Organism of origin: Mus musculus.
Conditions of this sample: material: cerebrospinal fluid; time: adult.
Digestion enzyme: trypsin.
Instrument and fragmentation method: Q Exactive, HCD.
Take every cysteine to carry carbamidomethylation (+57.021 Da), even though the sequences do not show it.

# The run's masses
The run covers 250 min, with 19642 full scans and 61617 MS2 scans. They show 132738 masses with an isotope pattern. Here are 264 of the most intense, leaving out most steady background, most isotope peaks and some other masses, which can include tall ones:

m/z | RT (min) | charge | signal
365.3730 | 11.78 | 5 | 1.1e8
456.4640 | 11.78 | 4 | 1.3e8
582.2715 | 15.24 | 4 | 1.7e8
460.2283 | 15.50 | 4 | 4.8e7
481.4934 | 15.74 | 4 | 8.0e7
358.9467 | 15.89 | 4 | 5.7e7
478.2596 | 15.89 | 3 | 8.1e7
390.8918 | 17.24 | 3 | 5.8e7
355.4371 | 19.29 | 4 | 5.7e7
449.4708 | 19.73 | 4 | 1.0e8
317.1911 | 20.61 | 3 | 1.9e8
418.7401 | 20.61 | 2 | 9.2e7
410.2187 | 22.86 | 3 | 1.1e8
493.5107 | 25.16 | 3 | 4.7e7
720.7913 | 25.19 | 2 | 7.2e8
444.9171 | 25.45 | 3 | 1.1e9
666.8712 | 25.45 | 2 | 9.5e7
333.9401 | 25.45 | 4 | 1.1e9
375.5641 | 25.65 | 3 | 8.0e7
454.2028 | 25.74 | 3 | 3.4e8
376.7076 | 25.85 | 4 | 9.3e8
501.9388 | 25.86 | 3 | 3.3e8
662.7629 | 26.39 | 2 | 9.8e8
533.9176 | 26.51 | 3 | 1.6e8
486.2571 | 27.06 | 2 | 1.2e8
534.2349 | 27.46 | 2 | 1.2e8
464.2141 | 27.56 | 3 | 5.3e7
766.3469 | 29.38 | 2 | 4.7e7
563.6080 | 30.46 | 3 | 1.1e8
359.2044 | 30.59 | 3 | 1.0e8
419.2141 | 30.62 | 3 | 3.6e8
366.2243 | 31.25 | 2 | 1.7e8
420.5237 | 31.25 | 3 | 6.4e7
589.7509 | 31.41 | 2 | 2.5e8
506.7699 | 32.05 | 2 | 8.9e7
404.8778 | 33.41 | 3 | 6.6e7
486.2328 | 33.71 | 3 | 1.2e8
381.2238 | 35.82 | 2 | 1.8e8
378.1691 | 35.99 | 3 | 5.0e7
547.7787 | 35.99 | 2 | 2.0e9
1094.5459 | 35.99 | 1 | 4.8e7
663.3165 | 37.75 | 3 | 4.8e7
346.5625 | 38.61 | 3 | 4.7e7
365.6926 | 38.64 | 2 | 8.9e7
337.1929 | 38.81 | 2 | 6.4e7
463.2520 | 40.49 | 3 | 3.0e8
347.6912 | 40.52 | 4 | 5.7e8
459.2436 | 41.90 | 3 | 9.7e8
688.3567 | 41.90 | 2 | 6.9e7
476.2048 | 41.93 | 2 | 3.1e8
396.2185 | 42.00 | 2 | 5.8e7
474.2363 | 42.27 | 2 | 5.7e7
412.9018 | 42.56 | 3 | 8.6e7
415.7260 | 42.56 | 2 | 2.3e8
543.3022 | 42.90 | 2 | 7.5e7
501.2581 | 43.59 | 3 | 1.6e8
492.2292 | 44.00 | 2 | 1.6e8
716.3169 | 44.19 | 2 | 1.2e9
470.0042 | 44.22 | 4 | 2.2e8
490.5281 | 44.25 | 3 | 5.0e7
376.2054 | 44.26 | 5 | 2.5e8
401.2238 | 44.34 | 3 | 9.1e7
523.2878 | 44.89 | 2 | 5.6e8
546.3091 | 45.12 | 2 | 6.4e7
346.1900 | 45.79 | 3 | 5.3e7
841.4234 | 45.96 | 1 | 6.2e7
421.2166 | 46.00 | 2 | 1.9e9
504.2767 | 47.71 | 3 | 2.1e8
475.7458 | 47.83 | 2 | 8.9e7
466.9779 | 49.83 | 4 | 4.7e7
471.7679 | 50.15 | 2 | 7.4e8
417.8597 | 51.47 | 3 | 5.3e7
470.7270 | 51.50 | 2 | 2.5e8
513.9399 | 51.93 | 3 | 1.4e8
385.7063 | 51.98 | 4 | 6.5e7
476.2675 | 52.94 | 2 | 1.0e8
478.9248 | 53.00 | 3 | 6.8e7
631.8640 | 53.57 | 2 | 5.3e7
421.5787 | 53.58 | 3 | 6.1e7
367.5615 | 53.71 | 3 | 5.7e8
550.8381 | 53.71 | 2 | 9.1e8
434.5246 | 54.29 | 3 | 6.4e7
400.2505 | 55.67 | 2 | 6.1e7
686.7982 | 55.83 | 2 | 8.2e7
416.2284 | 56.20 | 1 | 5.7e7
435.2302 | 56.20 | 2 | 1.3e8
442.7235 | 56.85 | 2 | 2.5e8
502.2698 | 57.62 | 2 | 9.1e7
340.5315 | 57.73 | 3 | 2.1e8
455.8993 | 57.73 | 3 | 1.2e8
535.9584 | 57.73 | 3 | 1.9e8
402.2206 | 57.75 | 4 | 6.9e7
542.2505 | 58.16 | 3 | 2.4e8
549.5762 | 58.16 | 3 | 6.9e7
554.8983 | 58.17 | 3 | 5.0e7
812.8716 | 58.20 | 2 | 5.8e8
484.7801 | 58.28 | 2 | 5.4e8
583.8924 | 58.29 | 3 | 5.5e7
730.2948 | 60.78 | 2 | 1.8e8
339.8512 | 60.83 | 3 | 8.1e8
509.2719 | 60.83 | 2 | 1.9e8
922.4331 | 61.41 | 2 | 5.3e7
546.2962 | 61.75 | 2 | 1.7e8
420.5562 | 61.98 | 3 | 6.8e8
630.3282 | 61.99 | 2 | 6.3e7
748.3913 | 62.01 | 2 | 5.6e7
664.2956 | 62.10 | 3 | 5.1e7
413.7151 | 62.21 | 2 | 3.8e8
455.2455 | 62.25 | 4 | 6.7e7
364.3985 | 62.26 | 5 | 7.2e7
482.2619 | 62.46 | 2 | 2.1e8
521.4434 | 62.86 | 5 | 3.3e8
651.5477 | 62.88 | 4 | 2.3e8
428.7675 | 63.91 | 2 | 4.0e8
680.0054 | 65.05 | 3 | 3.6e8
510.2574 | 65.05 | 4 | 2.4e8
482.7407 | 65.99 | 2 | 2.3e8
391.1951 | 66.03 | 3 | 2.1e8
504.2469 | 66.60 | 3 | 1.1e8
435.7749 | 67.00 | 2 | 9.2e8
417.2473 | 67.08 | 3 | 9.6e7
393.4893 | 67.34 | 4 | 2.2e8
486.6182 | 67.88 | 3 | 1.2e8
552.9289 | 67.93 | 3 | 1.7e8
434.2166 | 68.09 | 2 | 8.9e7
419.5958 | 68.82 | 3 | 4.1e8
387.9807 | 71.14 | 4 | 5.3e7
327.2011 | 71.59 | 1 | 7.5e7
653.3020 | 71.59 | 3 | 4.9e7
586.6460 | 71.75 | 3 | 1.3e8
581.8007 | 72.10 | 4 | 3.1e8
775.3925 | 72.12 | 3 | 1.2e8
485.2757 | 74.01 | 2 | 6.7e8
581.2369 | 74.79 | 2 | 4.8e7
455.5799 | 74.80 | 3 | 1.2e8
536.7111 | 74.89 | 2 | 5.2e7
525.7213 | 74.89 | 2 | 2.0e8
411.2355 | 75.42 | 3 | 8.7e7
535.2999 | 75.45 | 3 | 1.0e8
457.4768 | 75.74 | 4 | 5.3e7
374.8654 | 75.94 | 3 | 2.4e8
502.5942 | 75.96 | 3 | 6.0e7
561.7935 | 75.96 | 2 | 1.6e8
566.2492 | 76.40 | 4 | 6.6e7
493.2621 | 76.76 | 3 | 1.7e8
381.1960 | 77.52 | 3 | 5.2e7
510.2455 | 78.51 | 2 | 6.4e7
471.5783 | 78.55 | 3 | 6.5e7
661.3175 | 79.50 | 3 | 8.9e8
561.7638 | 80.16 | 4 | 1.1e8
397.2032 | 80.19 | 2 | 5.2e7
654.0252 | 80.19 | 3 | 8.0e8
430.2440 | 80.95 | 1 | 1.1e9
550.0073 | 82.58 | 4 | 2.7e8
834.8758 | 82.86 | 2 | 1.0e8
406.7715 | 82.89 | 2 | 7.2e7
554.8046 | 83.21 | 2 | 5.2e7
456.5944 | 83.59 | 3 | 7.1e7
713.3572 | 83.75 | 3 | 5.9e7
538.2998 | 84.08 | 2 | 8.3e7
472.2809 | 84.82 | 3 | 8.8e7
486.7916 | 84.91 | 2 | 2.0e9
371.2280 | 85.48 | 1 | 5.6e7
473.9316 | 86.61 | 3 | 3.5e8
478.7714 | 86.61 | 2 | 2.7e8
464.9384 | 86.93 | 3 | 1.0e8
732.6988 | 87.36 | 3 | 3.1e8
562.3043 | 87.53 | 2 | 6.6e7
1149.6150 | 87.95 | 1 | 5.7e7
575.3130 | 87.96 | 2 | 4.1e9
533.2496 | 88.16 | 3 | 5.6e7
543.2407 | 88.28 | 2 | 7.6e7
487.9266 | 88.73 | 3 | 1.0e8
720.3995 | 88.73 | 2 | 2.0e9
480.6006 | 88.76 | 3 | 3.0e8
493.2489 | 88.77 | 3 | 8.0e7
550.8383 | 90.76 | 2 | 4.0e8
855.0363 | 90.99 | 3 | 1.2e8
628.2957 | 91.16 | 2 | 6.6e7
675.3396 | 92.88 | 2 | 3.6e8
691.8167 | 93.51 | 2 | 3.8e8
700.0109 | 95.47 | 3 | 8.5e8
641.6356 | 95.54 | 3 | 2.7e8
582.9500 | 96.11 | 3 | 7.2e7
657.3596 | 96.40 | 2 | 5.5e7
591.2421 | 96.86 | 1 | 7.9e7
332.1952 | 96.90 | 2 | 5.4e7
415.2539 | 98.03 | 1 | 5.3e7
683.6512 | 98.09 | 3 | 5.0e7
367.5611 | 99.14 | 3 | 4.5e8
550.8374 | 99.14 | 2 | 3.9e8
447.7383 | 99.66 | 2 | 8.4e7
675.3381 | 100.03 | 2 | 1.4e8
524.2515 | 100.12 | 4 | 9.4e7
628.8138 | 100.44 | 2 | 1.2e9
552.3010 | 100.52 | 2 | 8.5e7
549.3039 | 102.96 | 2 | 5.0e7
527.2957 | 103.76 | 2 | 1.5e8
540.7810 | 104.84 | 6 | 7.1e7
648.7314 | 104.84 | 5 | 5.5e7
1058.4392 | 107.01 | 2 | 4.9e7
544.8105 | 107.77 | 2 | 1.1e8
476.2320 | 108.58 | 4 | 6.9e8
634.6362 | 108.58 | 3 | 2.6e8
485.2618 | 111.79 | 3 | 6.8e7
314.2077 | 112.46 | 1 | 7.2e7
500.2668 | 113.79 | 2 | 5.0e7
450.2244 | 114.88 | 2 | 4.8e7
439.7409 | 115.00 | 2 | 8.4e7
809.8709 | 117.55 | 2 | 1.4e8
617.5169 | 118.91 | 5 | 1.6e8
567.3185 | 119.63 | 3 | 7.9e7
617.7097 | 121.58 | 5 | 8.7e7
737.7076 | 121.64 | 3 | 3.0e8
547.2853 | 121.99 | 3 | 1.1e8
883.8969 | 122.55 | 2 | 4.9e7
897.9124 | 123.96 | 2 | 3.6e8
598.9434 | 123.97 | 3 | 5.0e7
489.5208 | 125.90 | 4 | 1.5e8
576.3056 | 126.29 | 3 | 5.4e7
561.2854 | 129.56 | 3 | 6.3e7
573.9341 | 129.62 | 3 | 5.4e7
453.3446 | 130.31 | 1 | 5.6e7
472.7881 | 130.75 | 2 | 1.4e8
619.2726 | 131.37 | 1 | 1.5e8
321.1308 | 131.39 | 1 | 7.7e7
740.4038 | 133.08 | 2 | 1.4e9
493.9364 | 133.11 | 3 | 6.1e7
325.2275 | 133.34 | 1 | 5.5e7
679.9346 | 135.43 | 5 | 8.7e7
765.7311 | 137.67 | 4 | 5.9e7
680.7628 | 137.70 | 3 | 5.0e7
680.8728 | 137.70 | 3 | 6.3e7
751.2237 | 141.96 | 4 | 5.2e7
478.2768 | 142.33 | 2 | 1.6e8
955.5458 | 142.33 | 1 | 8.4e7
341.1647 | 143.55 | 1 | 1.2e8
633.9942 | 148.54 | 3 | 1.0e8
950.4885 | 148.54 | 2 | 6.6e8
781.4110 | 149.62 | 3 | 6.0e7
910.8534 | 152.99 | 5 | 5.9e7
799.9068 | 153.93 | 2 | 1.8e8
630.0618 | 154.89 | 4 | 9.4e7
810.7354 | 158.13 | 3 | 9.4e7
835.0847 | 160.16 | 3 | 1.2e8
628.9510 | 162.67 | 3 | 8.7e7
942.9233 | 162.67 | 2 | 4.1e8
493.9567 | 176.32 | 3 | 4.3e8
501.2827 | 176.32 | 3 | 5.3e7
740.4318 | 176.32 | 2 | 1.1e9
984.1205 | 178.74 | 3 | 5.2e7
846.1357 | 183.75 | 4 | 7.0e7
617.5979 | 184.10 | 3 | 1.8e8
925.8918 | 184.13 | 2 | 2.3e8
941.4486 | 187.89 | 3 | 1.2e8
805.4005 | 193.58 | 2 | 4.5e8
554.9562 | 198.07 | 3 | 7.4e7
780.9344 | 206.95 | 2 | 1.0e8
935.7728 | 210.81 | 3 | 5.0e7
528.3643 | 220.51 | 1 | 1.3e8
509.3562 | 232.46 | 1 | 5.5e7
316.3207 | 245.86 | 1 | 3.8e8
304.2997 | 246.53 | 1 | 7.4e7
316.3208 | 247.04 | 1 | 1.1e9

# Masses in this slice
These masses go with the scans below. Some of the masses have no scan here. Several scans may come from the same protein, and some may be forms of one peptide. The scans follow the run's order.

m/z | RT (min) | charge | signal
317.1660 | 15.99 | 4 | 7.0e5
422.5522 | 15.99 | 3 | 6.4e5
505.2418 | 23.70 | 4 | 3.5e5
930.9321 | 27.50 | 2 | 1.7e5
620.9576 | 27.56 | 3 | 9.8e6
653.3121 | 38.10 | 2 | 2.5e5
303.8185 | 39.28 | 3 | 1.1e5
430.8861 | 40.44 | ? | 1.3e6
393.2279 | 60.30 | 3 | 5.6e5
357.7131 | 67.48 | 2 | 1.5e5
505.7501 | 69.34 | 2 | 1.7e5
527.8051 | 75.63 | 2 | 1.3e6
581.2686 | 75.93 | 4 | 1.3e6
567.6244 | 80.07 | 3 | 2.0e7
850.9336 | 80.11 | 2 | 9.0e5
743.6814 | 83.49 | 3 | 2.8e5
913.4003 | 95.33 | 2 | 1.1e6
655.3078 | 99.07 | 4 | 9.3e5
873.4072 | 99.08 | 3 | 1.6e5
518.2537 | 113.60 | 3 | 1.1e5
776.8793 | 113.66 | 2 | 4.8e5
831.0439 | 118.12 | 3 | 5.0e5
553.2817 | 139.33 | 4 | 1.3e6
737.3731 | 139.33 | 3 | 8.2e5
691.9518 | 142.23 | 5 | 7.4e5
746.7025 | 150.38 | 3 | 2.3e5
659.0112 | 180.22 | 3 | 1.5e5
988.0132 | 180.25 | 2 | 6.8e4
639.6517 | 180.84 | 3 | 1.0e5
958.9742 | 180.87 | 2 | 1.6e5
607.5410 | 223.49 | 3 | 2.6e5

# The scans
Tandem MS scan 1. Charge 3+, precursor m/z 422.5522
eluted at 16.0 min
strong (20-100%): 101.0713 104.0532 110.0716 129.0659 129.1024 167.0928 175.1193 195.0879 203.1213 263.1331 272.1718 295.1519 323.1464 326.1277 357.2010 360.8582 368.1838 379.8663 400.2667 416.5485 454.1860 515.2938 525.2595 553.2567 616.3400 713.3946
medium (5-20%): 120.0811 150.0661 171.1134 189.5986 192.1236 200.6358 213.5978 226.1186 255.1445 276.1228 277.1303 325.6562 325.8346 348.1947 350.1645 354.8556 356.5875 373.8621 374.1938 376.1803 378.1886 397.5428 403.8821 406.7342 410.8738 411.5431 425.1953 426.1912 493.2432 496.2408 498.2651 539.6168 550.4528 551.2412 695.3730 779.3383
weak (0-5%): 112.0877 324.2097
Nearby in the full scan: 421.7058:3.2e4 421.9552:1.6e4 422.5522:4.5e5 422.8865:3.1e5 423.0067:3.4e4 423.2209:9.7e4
Top hit: GAGHMVPTDKPR (confidence 0.99)
Marked peaks:
y_1	175.12
y_2	272.17
y_3	400.27
y_3^2	200.64
y_4	515.29
y_5	616.34
y_6	713.39
y_6^2	357.20
y_7^2	406.73
y_9^3	360.86
y_10^3	379.87
b_2	129.07
b_4	323.15
b_5	454.19
b_6	553.26
b_6^2	277.13
b_7^2	325.66
b_8^2	376.18
y_2-NH3	255.14
y_3-NH3^2	192.12
y_4-NH3	498.27
y_6-H2O^2	348.19
a_2	101.07
a_4	295.15
a_5	426.19
a_6	525.26
precursor-H2O^3	416.55
int GH-CO	167.09
int GH	195.09
int GHM	326.13
int GHMV	425.20
imm. M	104.05
imm. H	110.07
imm. R-NH3	112.09

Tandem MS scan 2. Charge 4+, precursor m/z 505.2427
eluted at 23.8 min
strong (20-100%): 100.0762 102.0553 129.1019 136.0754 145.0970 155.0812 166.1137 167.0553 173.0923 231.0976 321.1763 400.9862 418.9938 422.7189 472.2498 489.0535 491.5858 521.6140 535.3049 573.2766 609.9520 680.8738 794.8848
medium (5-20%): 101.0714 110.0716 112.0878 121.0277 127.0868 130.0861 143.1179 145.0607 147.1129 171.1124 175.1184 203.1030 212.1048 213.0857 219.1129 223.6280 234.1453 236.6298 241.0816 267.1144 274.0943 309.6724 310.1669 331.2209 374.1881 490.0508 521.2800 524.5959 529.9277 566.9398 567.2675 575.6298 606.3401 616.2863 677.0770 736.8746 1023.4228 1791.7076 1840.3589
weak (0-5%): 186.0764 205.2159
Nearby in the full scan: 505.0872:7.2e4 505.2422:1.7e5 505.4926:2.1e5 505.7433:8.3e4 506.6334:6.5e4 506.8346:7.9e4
Top hit: ATEEDGSEQKVPEATN[+0.9840]RR (confidence 0.99)
Marked peaks:
y_1	175.12
y_2	331.22
y_2^2	166.11
y_3^2	223.63
y_5^2	309.67
y_6^2	374.19
y_7^2	422.72
y_8^2	472.25
y_13^2	736.87
y_13^3	491.59
y_14^3	529.93
b_2	173.09
b_2-H2O	155.08
a_2	145.10
imm. Q	101.07
imm. E	102.06
imm. R-NH3	112.09

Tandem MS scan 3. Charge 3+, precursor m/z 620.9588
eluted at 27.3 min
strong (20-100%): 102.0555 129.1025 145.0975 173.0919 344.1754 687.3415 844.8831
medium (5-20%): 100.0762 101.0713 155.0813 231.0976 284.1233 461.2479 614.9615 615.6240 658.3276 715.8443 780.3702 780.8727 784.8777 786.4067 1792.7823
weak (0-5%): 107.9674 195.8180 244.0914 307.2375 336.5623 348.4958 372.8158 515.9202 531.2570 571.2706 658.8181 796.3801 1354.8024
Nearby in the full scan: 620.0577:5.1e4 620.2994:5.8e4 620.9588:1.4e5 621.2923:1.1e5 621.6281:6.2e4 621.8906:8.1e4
Relative to scan 2, the neutral mass is about 157.09 Da lighter. The peaks in common include scan 2's b_2. Shifted by that mass, divided by the ion's charge: scan 2's y_7^2 to 344.18 (y_6^2 here), y_13^2 to 658.33 (y_12^2 here).
Top hit: ATEEDGSEQKVPEATNR (confidence 0.90)
Marked peaks:
y_4	461.25
y_6	687.34
y_6^2	344.18
y_7	786.41
y_12^2	658.33
y_13^2	715.84
y_14^2	780.37
y_15^2	844.88
b_2	173.09
b_2-H2O	155.08
b_3-H2O	284.12
a_2	145.10
precursor-H2O^3	614.96
int TE	231.10
imm. Q	101.07
imm. E	102.06
y_14^2 iso1	780.87

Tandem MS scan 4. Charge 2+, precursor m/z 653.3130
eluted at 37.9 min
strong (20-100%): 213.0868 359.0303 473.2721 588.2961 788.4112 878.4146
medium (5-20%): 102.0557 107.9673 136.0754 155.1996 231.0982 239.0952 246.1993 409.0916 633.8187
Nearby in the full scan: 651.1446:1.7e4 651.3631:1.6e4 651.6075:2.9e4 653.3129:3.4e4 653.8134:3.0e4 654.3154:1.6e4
Top hit: ETESASLDPQTK (confidence 0.90)
Marked peaks:
y_4	473.27
y_5	588.30
y_7	788.41
b_2	231.10
b_2-H2O	213.09
a_1	102.06

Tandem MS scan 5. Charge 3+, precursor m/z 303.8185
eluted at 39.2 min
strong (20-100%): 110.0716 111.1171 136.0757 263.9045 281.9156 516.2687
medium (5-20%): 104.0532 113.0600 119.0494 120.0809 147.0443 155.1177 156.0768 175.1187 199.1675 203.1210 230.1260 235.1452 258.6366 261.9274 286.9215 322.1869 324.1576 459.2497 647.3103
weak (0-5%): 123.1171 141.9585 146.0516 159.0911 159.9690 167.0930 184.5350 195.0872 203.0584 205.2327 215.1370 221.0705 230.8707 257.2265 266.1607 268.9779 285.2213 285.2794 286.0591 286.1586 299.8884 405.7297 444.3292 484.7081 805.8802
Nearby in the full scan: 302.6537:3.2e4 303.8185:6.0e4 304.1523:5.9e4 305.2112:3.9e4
Top hit: YVMGHFR (confidence 0.99)
Marked peaks:
y_1	175.12
y_2	322.19
y_3	459.25
y_3^2	230.13
y_4	516.27
y_4^2	258.64
y_5	647.31
y_5^2	324.16
a_2	235.15
int GH-CO	167.09
int GH	195.09
imm. M	104.05
imm. H	110.07
imm. F	120.08
imm. Y	136.08

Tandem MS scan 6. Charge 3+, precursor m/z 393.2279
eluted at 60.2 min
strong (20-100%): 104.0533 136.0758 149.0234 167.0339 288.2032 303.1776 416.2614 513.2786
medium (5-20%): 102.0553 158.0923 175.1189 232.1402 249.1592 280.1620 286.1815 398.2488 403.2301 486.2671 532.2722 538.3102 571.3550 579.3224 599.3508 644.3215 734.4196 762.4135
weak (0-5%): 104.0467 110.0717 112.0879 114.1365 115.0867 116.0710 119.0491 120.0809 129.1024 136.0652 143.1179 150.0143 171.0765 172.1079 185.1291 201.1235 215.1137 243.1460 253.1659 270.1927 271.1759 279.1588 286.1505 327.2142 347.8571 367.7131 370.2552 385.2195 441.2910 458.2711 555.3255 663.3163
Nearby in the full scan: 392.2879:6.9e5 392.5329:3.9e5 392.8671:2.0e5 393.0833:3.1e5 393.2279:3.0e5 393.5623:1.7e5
Top hit: IRDTLYIAGR (confidence 0.99)
Marked peaks:
y_1	175.12
y_2	232.14
y_3	303.18
y_4	416.26
y_5	579.32
b_2	270.19
b_3	385.22
b_4	486.27
b_5	599.35
b_6	762.41
y_1-NH3	158.09
y_2-NH3	215.11
y_3-NH3	286.15
y_4-H2O	398.25
b_2-NH3	253.17
a_4	458.27
a_5	571.36
a_6	734.42
imm. R-NH3	112.09
imm. Y	136.08

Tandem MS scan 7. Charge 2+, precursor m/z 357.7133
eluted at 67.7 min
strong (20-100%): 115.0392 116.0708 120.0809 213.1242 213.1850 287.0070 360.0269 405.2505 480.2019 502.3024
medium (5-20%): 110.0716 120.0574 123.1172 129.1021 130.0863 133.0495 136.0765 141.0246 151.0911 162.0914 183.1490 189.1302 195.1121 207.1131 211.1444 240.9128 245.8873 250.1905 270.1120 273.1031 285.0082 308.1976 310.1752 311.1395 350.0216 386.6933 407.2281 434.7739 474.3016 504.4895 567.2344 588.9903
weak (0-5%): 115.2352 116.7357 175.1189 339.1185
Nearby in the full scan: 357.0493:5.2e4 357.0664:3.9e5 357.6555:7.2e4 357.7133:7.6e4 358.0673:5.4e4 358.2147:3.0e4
Top hit: LPPPPPP (confidence 0.45); alternatively IPPPPPP (confidence 0.45)
Leucine and isoleucine cannot be told apart here.
Marked peaks for the leading candidate:
y_1	116.07
y_2	213.12
y_3	310.18
y_4	407.23
b_2	211.14
b_3	308.20
b_4	405.25
b_5	502.30
y_2-H2O	195.11
a_2	183.15

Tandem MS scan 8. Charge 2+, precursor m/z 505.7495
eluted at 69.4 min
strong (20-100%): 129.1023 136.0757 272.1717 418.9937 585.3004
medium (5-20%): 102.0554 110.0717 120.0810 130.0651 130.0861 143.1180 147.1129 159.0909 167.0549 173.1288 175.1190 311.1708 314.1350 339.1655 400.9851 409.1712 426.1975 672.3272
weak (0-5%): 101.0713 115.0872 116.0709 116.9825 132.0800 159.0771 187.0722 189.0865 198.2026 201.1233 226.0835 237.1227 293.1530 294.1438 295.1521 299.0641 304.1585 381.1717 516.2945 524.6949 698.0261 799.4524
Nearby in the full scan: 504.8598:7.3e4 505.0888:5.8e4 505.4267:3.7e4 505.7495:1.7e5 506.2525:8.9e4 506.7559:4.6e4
Top hit: [-17.0265]-QNLSPTDPR (confidence 0.95)
Marked peaks:
y_1	175.12
y_2	272.17
y_5	585.30
y_5^2	293.15
y_6	672.33
b_2	226.08
b_3	339.17
b_4	426.20
b_4-NH3	409.17
a_3	311.17
int LS-CO	173.13
int LS	201.12
int PTD	314.14
imm. Q	101.07

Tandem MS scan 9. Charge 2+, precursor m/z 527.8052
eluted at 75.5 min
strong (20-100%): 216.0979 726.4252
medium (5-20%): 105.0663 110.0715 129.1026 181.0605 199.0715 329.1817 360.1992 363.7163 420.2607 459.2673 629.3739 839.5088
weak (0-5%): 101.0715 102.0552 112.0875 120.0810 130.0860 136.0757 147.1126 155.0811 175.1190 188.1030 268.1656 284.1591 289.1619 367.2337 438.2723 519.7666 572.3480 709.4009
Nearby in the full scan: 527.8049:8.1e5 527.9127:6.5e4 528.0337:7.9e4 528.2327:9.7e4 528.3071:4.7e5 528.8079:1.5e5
Top hit: SQLPGIVAGGR (confidence 0.99)
Marked peaks:
y_1	175.12
y_3	289.16
y_4	360.20
y_5	459.27
y_6	572.35
y_7	629.37
y_8	726.43
y_8^2	363.72
y_9	839.51
y_9^2	420.26
b_2	216.10
b_3	329.18
y_8-NH3	709.40
b_2-NH3	199.07
a_2	188.10
int PG	155.08
int LPG	268.17
int PGIV	367.23
int PGIVA	438.27
imm. Q	101.07
imm. R-NH3	112.09

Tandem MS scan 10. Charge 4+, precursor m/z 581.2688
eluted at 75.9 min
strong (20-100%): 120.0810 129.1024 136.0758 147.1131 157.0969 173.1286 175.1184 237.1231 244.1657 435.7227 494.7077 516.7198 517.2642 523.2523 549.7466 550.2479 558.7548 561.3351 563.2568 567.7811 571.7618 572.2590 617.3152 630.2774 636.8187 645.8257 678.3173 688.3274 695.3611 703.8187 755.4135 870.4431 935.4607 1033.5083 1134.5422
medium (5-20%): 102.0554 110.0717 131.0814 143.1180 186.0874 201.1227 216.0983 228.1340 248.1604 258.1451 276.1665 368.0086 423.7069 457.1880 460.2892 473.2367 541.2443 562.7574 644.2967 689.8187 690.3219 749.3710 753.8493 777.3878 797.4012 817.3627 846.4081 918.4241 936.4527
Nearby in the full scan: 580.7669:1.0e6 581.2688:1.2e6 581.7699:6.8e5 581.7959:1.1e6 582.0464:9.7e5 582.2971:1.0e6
Top hit: ASDSKHFHYWFVESQNDPK (confidence 0.90)
Marked peaks:
y_1	147.11
y_2	244.17
y_4	473.24
y_4^2	237.12
y_6	688.33
y_7	817.36
b_11^2	703.82
y_1-H2O	129.10
y_9-H2O^2	523.25
a_2	131.08
imm. E	102.06
imm. H	110.07
imm. F	120.08
imm. Y	136.08

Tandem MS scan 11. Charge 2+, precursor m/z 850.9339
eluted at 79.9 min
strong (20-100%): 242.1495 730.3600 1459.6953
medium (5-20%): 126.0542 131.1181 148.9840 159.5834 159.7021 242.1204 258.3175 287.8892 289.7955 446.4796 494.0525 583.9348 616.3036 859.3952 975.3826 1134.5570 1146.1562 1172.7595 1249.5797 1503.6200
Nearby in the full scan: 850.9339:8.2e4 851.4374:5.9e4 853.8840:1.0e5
Top hit: LQPLDFKENPEQSR (confidence 0.90)
Marked peaks:
y_5	616.30
y_6	730.36
y_7	859.40
y_9	1134.56
y_10	1249.58
y_12	1459.70
b_2	242.15

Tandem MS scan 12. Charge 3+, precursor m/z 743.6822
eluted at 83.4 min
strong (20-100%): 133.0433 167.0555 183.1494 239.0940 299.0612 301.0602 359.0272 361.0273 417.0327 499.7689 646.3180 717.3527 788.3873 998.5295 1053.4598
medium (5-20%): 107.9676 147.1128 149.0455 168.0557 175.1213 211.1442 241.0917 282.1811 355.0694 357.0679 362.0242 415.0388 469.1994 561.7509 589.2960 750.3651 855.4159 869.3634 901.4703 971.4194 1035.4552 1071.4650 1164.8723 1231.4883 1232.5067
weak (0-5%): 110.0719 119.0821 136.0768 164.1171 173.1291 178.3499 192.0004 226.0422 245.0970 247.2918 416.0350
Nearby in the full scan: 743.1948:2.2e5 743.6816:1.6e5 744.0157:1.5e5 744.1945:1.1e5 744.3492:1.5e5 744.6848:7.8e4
Top hit: VSGEHMDLTTCPLAAGGQQEK (confidence 0.90)
Marked peaks:
y_1	147.11
y_5	589.30
y_6	646.32
y_7	717.35
y_8	788.39
y_9	901.47
y_10	998.53
y_10^2	499.77
b_10	1071.47
b_11	1231.49
b_10-H2O	1053.46
int PLA	282.18
imm. H	110.07
imm. C(cam)	133.04

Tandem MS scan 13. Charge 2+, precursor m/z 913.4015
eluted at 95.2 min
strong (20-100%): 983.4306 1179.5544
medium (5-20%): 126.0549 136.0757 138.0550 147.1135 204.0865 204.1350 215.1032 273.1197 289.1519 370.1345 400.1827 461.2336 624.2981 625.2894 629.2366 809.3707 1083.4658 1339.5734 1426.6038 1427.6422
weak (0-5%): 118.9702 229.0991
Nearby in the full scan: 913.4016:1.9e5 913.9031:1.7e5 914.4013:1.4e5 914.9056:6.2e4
Top hit: VDGQSCPVPMMYQEGK (confidence 0.99)
Marked peaks:
y_1	147.11
y_2	204.14
y_4	461.23
y_5	624.30
y_8	983.43
y_10	1179.55
y_11	1339.57
y_12	1426.60
b_2	215.10
b_4	400.18
b_6-H2O	629.24
int PM	229.10
int GQS	273.12
imm. Y	136.08

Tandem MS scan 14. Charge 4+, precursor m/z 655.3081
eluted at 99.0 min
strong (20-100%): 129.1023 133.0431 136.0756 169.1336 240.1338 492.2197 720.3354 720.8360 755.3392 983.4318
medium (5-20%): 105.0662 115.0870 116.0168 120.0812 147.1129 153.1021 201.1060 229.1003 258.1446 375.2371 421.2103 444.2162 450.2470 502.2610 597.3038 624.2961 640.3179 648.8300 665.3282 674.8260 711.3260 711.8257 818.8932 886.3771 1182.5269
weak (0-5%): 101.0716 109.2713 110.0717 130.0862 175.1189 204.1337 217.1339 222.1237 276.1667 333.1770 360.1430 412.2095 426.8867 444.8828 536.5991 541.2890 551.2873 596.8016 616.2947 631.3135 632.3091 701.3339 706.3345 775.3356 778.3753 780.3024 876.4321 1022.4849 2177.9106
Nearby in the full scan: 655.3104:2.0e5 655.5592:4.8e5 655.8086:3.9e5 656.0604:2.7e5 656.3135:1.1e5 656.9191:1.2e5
Compared with scan 13, the neutral mass is about 792.41 Da heavier. Recurring here: that scan's y_1, y_2, y_5 and y_8.
Top hit: KEPFYKVDGQSCPVPMMYQEGK (confidence 0.99)
Marked peaks:
y_1	147.11
y_2	204.13
y_3	333.18
y_5	624.30
y_6	755.34
y_7	886.38
y_8	983.43
y_8^2	492.22
b_2	258.14
b_4	502.26
b_5	665.33
b_10^2	596.80
b_11^2	640.32
b_12^2	720.34
y_1-H2O	129.10
y_1-NH3	130.09
b_2-H2O	240.13
b_11-H2O^2	631.31
b_12-H2O^2	711.33
b_12-NH3^2	711.83
int PM-CO	201.11
int PM	229.10
int PMM	360.14
int PMMYQE	780.30
imm. Q	101.07
imm. F	120.08
imm. C(cam)	133.04
imm. Y	136.08
b_12^2 iso1	720.84

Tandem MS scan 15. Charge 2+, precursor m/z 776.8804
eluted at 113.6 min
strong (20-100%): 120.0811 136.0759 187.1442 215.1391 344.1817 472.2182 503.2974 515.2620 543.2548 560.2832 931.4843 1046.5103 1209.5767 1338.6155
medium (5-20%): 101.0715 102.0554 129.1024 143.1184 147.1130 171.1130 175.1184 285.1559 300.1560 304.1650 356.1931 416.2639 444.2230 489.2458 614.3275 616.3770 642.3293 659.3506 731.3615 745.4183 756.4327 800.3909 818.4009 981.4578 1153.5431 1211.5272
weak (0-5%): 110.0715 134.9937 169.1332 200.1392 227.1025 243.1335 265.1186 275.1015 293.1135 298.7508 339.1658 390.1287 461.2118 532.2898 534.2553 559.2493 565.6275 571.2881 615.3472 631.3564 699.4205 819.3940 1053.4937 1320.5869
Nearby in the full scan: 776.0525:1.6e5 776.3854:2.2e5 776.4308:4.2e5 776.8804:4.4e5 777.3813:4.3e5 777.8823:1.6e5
Top hit: TLEYDGEEISGLAR (confidence 0.99)
Marked peaks:
y_1	175.12
y_4	416.26
y_5	503.30
y_6	616.38
y_7	745.42
y_9	931.48
y_10	1046.51
y_11	1209.58
y_12	1338.62
b_2	215.14
b_3	344.18
a_2	187.14
int GL-CO	143.12
int GL	171.11
int LE	243.13
int EY-CO	265.12
int EY-H2O	275.10
int EY	293.11
imm. E	102.06
imm. Y	136.08

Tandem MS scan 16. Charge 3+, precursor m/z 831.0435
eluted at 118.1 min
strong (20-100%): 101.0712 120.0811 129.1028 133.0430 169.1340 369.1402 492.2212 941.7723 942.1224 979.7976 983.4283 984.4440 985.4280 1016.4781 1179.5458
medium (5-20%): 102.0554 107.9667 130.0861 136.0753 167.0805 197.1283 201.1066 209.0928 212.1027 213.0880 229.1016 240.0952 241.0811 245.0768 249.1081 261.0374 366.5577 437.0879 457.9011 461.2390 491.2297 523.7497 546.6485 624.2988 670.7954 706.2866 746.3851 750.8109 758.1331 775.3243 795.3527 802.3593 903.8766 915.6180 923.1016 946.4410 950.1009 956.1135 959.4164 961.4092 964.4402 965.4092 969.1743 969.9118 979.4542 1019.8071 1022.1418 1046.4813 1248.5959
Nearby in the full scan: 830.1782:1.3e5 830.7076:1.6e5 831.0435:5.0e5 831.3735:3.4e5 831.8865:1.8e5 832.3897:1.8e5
Top hit: EPFYKVDGQSCPVPMMYQEGK with an M+1 precursor (confidence 0.60)
Marked peaks:
y_4	461.24
y_5	624.30
y_8	983.43
y_8^2	492.22
y_10	1179.55
y_1-H2O	129.10
y_1-NH3	130.09
y_8-H2O	965.41
b_2-H2O	209.09
b_6-H2O	746.39
b_9-H2O	1046.48
b_9-H2O^2	523.75
a_1	102.06
imm. Q	101.07
imm. F	120.08
imm. C(cam)	133.04
imm. Y	136.08

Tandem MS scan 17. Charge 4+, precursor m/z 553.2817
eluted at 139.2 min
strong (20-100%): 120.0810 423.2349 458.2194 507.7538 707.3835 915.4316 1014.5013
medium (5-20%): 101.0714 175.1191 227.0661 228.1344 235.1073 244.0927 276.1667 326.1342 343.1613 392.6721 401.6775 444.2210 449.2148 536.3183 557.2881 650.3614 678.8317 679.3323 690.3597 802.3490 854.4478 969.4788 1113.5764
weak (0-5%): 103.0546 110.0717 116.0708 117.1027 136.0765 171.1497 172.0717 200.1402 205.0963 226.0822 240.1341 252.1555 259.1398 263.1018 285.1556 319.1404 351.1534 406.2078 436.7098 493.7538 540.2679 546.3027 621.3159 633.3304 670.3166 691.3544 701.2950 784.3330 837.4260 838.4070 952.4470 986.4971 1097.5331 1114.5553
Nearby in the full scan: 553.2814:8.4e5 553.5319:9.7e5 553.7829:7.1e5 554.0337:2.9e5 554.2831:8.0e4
Top hit: HRYEDTLVVQDFGNIFTR (confidence 0.99)
Marked peaks:
y_1	175.12
y_2	276.17
y_3	423.23
y_4	536.32
y_5	650.36
y_6	707.38
y_7	854.45
y_8	969.48
y_9	1097.53
b_5	701.30
b_5^2	351.15
b_6	802.35
b_6^2	401.68
b_7	915.43
b_7^2	458.22
b_8	1014.50
b_8^2	507.75
b_9	1113.58
b_9^2	557.29
b_10^2	621.32
b_11^2	678.83
b_17^3	679.33
y_2-NH3	259.14
y_3-NH3	406.21
y_5-NH3	633.33
y_6-NH3	690.36
y_7-NH3	837.43
y_8-NH3	952.45
y_9-H2O^2	540.27
b_6-H2O	784.33
b_6-H2O^2	392.67
b_7-H2O^2	449.21
b_11-NH3^2	670.32
int GN	172.07
int VQ-CO	200.14
int FG	205.10
int VQ	228.13
int DF-CO	235.11
int QD	244.09
int DF	263.10
int GNI	285.16
int FGN	319.14
int VQD	343.16
imm. Q	101.07
imm. H	110.07
imm. F	120.08
imm. Y	136.08

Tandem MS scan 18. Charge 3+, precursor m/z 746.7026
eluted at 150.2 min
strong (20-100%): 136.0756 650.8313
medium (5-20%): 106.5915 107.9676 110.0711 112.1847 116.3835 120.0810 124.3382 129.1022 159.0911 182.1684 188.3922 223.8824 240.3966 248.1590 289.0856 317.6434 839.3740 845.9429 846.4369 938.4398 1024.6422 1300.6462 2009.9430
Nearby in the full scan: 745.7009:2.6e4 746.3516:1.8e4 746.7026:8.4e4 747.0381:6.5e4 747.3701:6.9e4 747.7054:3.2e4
Top hit: SHPLMDSAVPPIADEPWFTK (confidence 0.60)
Marked peaks:
y_2	248.16
y_11	1300.65
y_11^2	650.83
b_8	839.37
b_9	938.44
y_1-H2O	129.10
imm. H	110.07
imm. F	120.08
imm. W	159.09

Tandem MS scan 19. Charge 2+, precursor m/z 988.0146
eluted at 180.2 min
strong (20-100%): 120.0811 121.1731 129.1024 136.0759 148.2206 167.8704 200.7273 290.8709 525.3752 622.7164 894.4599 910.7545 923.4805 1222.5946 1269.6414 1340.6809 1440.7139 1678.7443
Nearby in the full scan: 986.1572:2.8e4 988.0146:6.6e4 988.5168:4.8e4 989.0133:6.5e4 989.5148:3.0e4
Top hit: LYSATVADFLASDAVIYR (confidence 0.60)
Marked peaks:
y_8	894.46
y_11	1269.64
y_12	1340.68
imm. F	120.08
imm. Y	136.08

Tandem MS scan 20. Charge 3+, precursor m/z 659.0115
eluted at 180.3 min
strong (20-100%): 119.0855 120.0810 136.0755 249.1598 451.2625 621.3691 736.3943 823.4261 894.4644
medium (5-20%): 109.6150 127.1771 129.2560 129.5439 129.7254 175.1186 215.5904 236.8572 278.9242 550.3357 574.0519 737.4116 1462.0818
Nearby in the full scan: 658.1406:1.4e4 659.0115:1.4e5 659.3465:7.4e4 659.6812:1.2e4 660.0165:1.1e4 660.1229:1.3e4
Top hit: LYSATVADFLASDAVIYR (confidence 0.90)
Marked peaks:
y_1	175.12
y_3	451.26
y_4	550.34
y_5	621.37
y_6	736.39
y_7	823.43
y_8	894.46
a_2	249.16
imm. F	120.08
imm. Y	136.08

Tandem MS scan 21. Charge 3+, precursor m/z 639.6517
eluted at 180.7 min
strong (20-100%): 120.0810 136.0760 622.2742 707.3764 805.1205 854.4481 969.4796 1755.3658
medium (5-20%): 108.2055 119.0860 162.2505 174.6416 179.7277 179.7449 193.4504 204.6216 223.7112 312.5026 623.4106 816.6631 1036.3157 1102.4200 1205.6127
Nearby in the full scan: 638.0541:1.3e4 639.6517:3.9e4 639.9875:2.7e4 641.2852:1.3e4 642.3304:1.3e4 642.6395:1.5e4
Compared with scan 17, this peptide measures about 293.16 Da lighter. Shared peaks include scan 17's y_6, y_7 and y_8. Shifted by that mass: that scan's b_7 to 622.27 (b_5 here).
Top hit: YEDTLVVQDFGNIFTR (confidence 0.90)
Marked peaks:
y_6	707.38
y_7	854.45
y_8	969.48
b_5	622.27
imm. F	120.08
imm. Y	136.08

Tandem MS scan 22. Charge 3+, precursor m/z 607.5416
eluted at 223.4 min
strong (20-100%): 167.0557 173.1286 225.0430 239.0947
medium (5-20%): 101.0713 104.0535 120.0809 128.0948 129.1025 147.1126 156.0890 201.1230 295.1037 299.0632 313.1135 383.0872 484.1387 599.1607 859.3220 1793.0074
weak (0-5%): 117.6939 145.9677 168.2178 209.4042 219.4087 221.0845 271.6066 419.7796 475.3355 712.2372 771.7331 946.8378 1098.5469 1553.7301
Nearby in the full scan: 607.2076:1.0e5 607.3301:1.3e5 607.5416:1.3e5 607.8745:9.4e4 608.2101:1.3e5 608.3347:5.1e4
Top hit: unknown

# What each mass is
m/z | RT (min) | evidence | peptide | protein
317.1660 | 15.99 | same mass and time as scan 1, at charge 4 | GAGHMVPTDKPR | Ctsa
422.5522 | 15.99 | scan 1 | GAGHMVPTDKPR | Ctsa
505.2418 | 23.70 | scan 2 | ATEEDGSEQKVPEATN[+0.9840]RR | Serpinc1
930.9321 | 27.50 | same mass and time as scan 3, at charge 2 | ATEEDGSEQKVPEATNR | Serpinc1
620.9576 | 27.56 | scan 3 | ATEEDGSEQKVPEATNR | Serpinc1
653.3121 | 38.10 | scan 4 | ETESASLDPQTK | Nid2
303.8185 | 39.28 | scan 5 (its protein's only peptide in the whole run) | YVMGHFR | Pomc (rests on one peptide)
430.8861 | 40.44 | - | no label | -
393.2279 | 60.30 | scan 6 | IRDTLYIAGR | Sema6d
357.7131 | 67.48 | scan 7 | LPPPPPP (I or L uncertain) | Blvrb (or a close relative)
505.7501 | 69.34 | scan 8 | [-17.0265]-QNLSPTDPR | Cst6
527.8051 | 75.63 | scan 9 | SQLPGIVAGGR | Serpinc1
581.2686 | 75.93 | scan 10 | ASDSKHFHYWFVESQNDPK | Ctsa
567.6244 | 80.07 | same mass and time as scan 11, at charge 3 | LQPLDFKENPEQSR | Serpinc1
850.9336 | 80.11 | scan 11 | LQPLDFKENPEQSR | Serpinc1
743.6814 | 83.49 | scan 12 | VSGEHMDLTTCPLAAGGQQEK | Cst6
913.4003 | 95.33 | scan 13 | VDGQSCPVPMMYQEGK | Serpinc1
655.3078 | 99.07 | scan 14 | KEPFYKVDGQSCPVPMMYQEGK | Serpinc1
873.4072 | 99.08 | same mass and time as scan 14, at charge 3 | KEPFYKVDGQSCPVPMMYQEGK | Serpinc1
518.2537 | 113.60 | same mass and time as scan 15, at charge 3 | TLEYDGEEISGLAR | Sema6d
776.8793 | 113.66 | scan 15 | TLEYDGEEISGLAR | Sema6d
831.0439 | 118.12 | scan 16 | EPFYKVDGQSCPVPMMYQEGK with an M+1 precursor (uncertain) | Serpinc1, if the peptide is right
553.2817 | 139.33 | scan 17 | HRYEDTLVVQDFGNIFTR | Ctsa
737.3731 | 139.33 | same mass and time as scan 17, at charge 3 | HRYEDTLVVQDFGNIFTR | Ctsa
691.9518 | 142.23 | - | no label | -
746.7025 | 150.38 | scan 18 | SHPLMDSAVPPIADEPWFTK (uncertain) | Sema6d, if the peptide is right
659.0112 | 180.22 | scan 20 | LYSATVADFLASDAVIYR | Sema6d
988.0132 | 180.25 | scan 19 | LYSATVADFLASDAVIYR (uncertain) | Sema6d, if the peptide is right
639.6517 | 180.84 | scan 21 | YEDTLVVQDFGNIFTR | Ctsa
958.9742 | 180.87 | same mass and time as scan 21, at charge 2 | YEDTLVVQDFGNIFTR | Ctsa
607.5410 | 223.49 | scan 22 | no label | -

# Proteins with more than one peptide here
- Scans 1, 10, 17 and 21: 4 peptides of Lysosomal protective protein (Ctsa, P16675). These scans cover residues 51-69, 284-301 and 448-459 of its 474 residues.
- Scans 2, 3, 9, 11, 13 and 14: 6 peptides of Antithrombin-III (Serpinc1, P32261). These scans cover residues 63-80, 203-216, 269-290 and 382-392 of its 465 residues. Scan 16 may belong here too.
- Scans 6, 15 and 20: 3 peptides of Semaphorin-6D (Sema6d, Q76KF0). These scans cover residues 65-74, 152-165 and 183-200 of its 1073 residues. Scans 18 and 19 may belong here too.
- Scans 8 and 12: 2 peptides of Cystatin E/M (Cst6, Q9D1B1). These scans cover residues 39-47 and 103-123 of its 149 residues.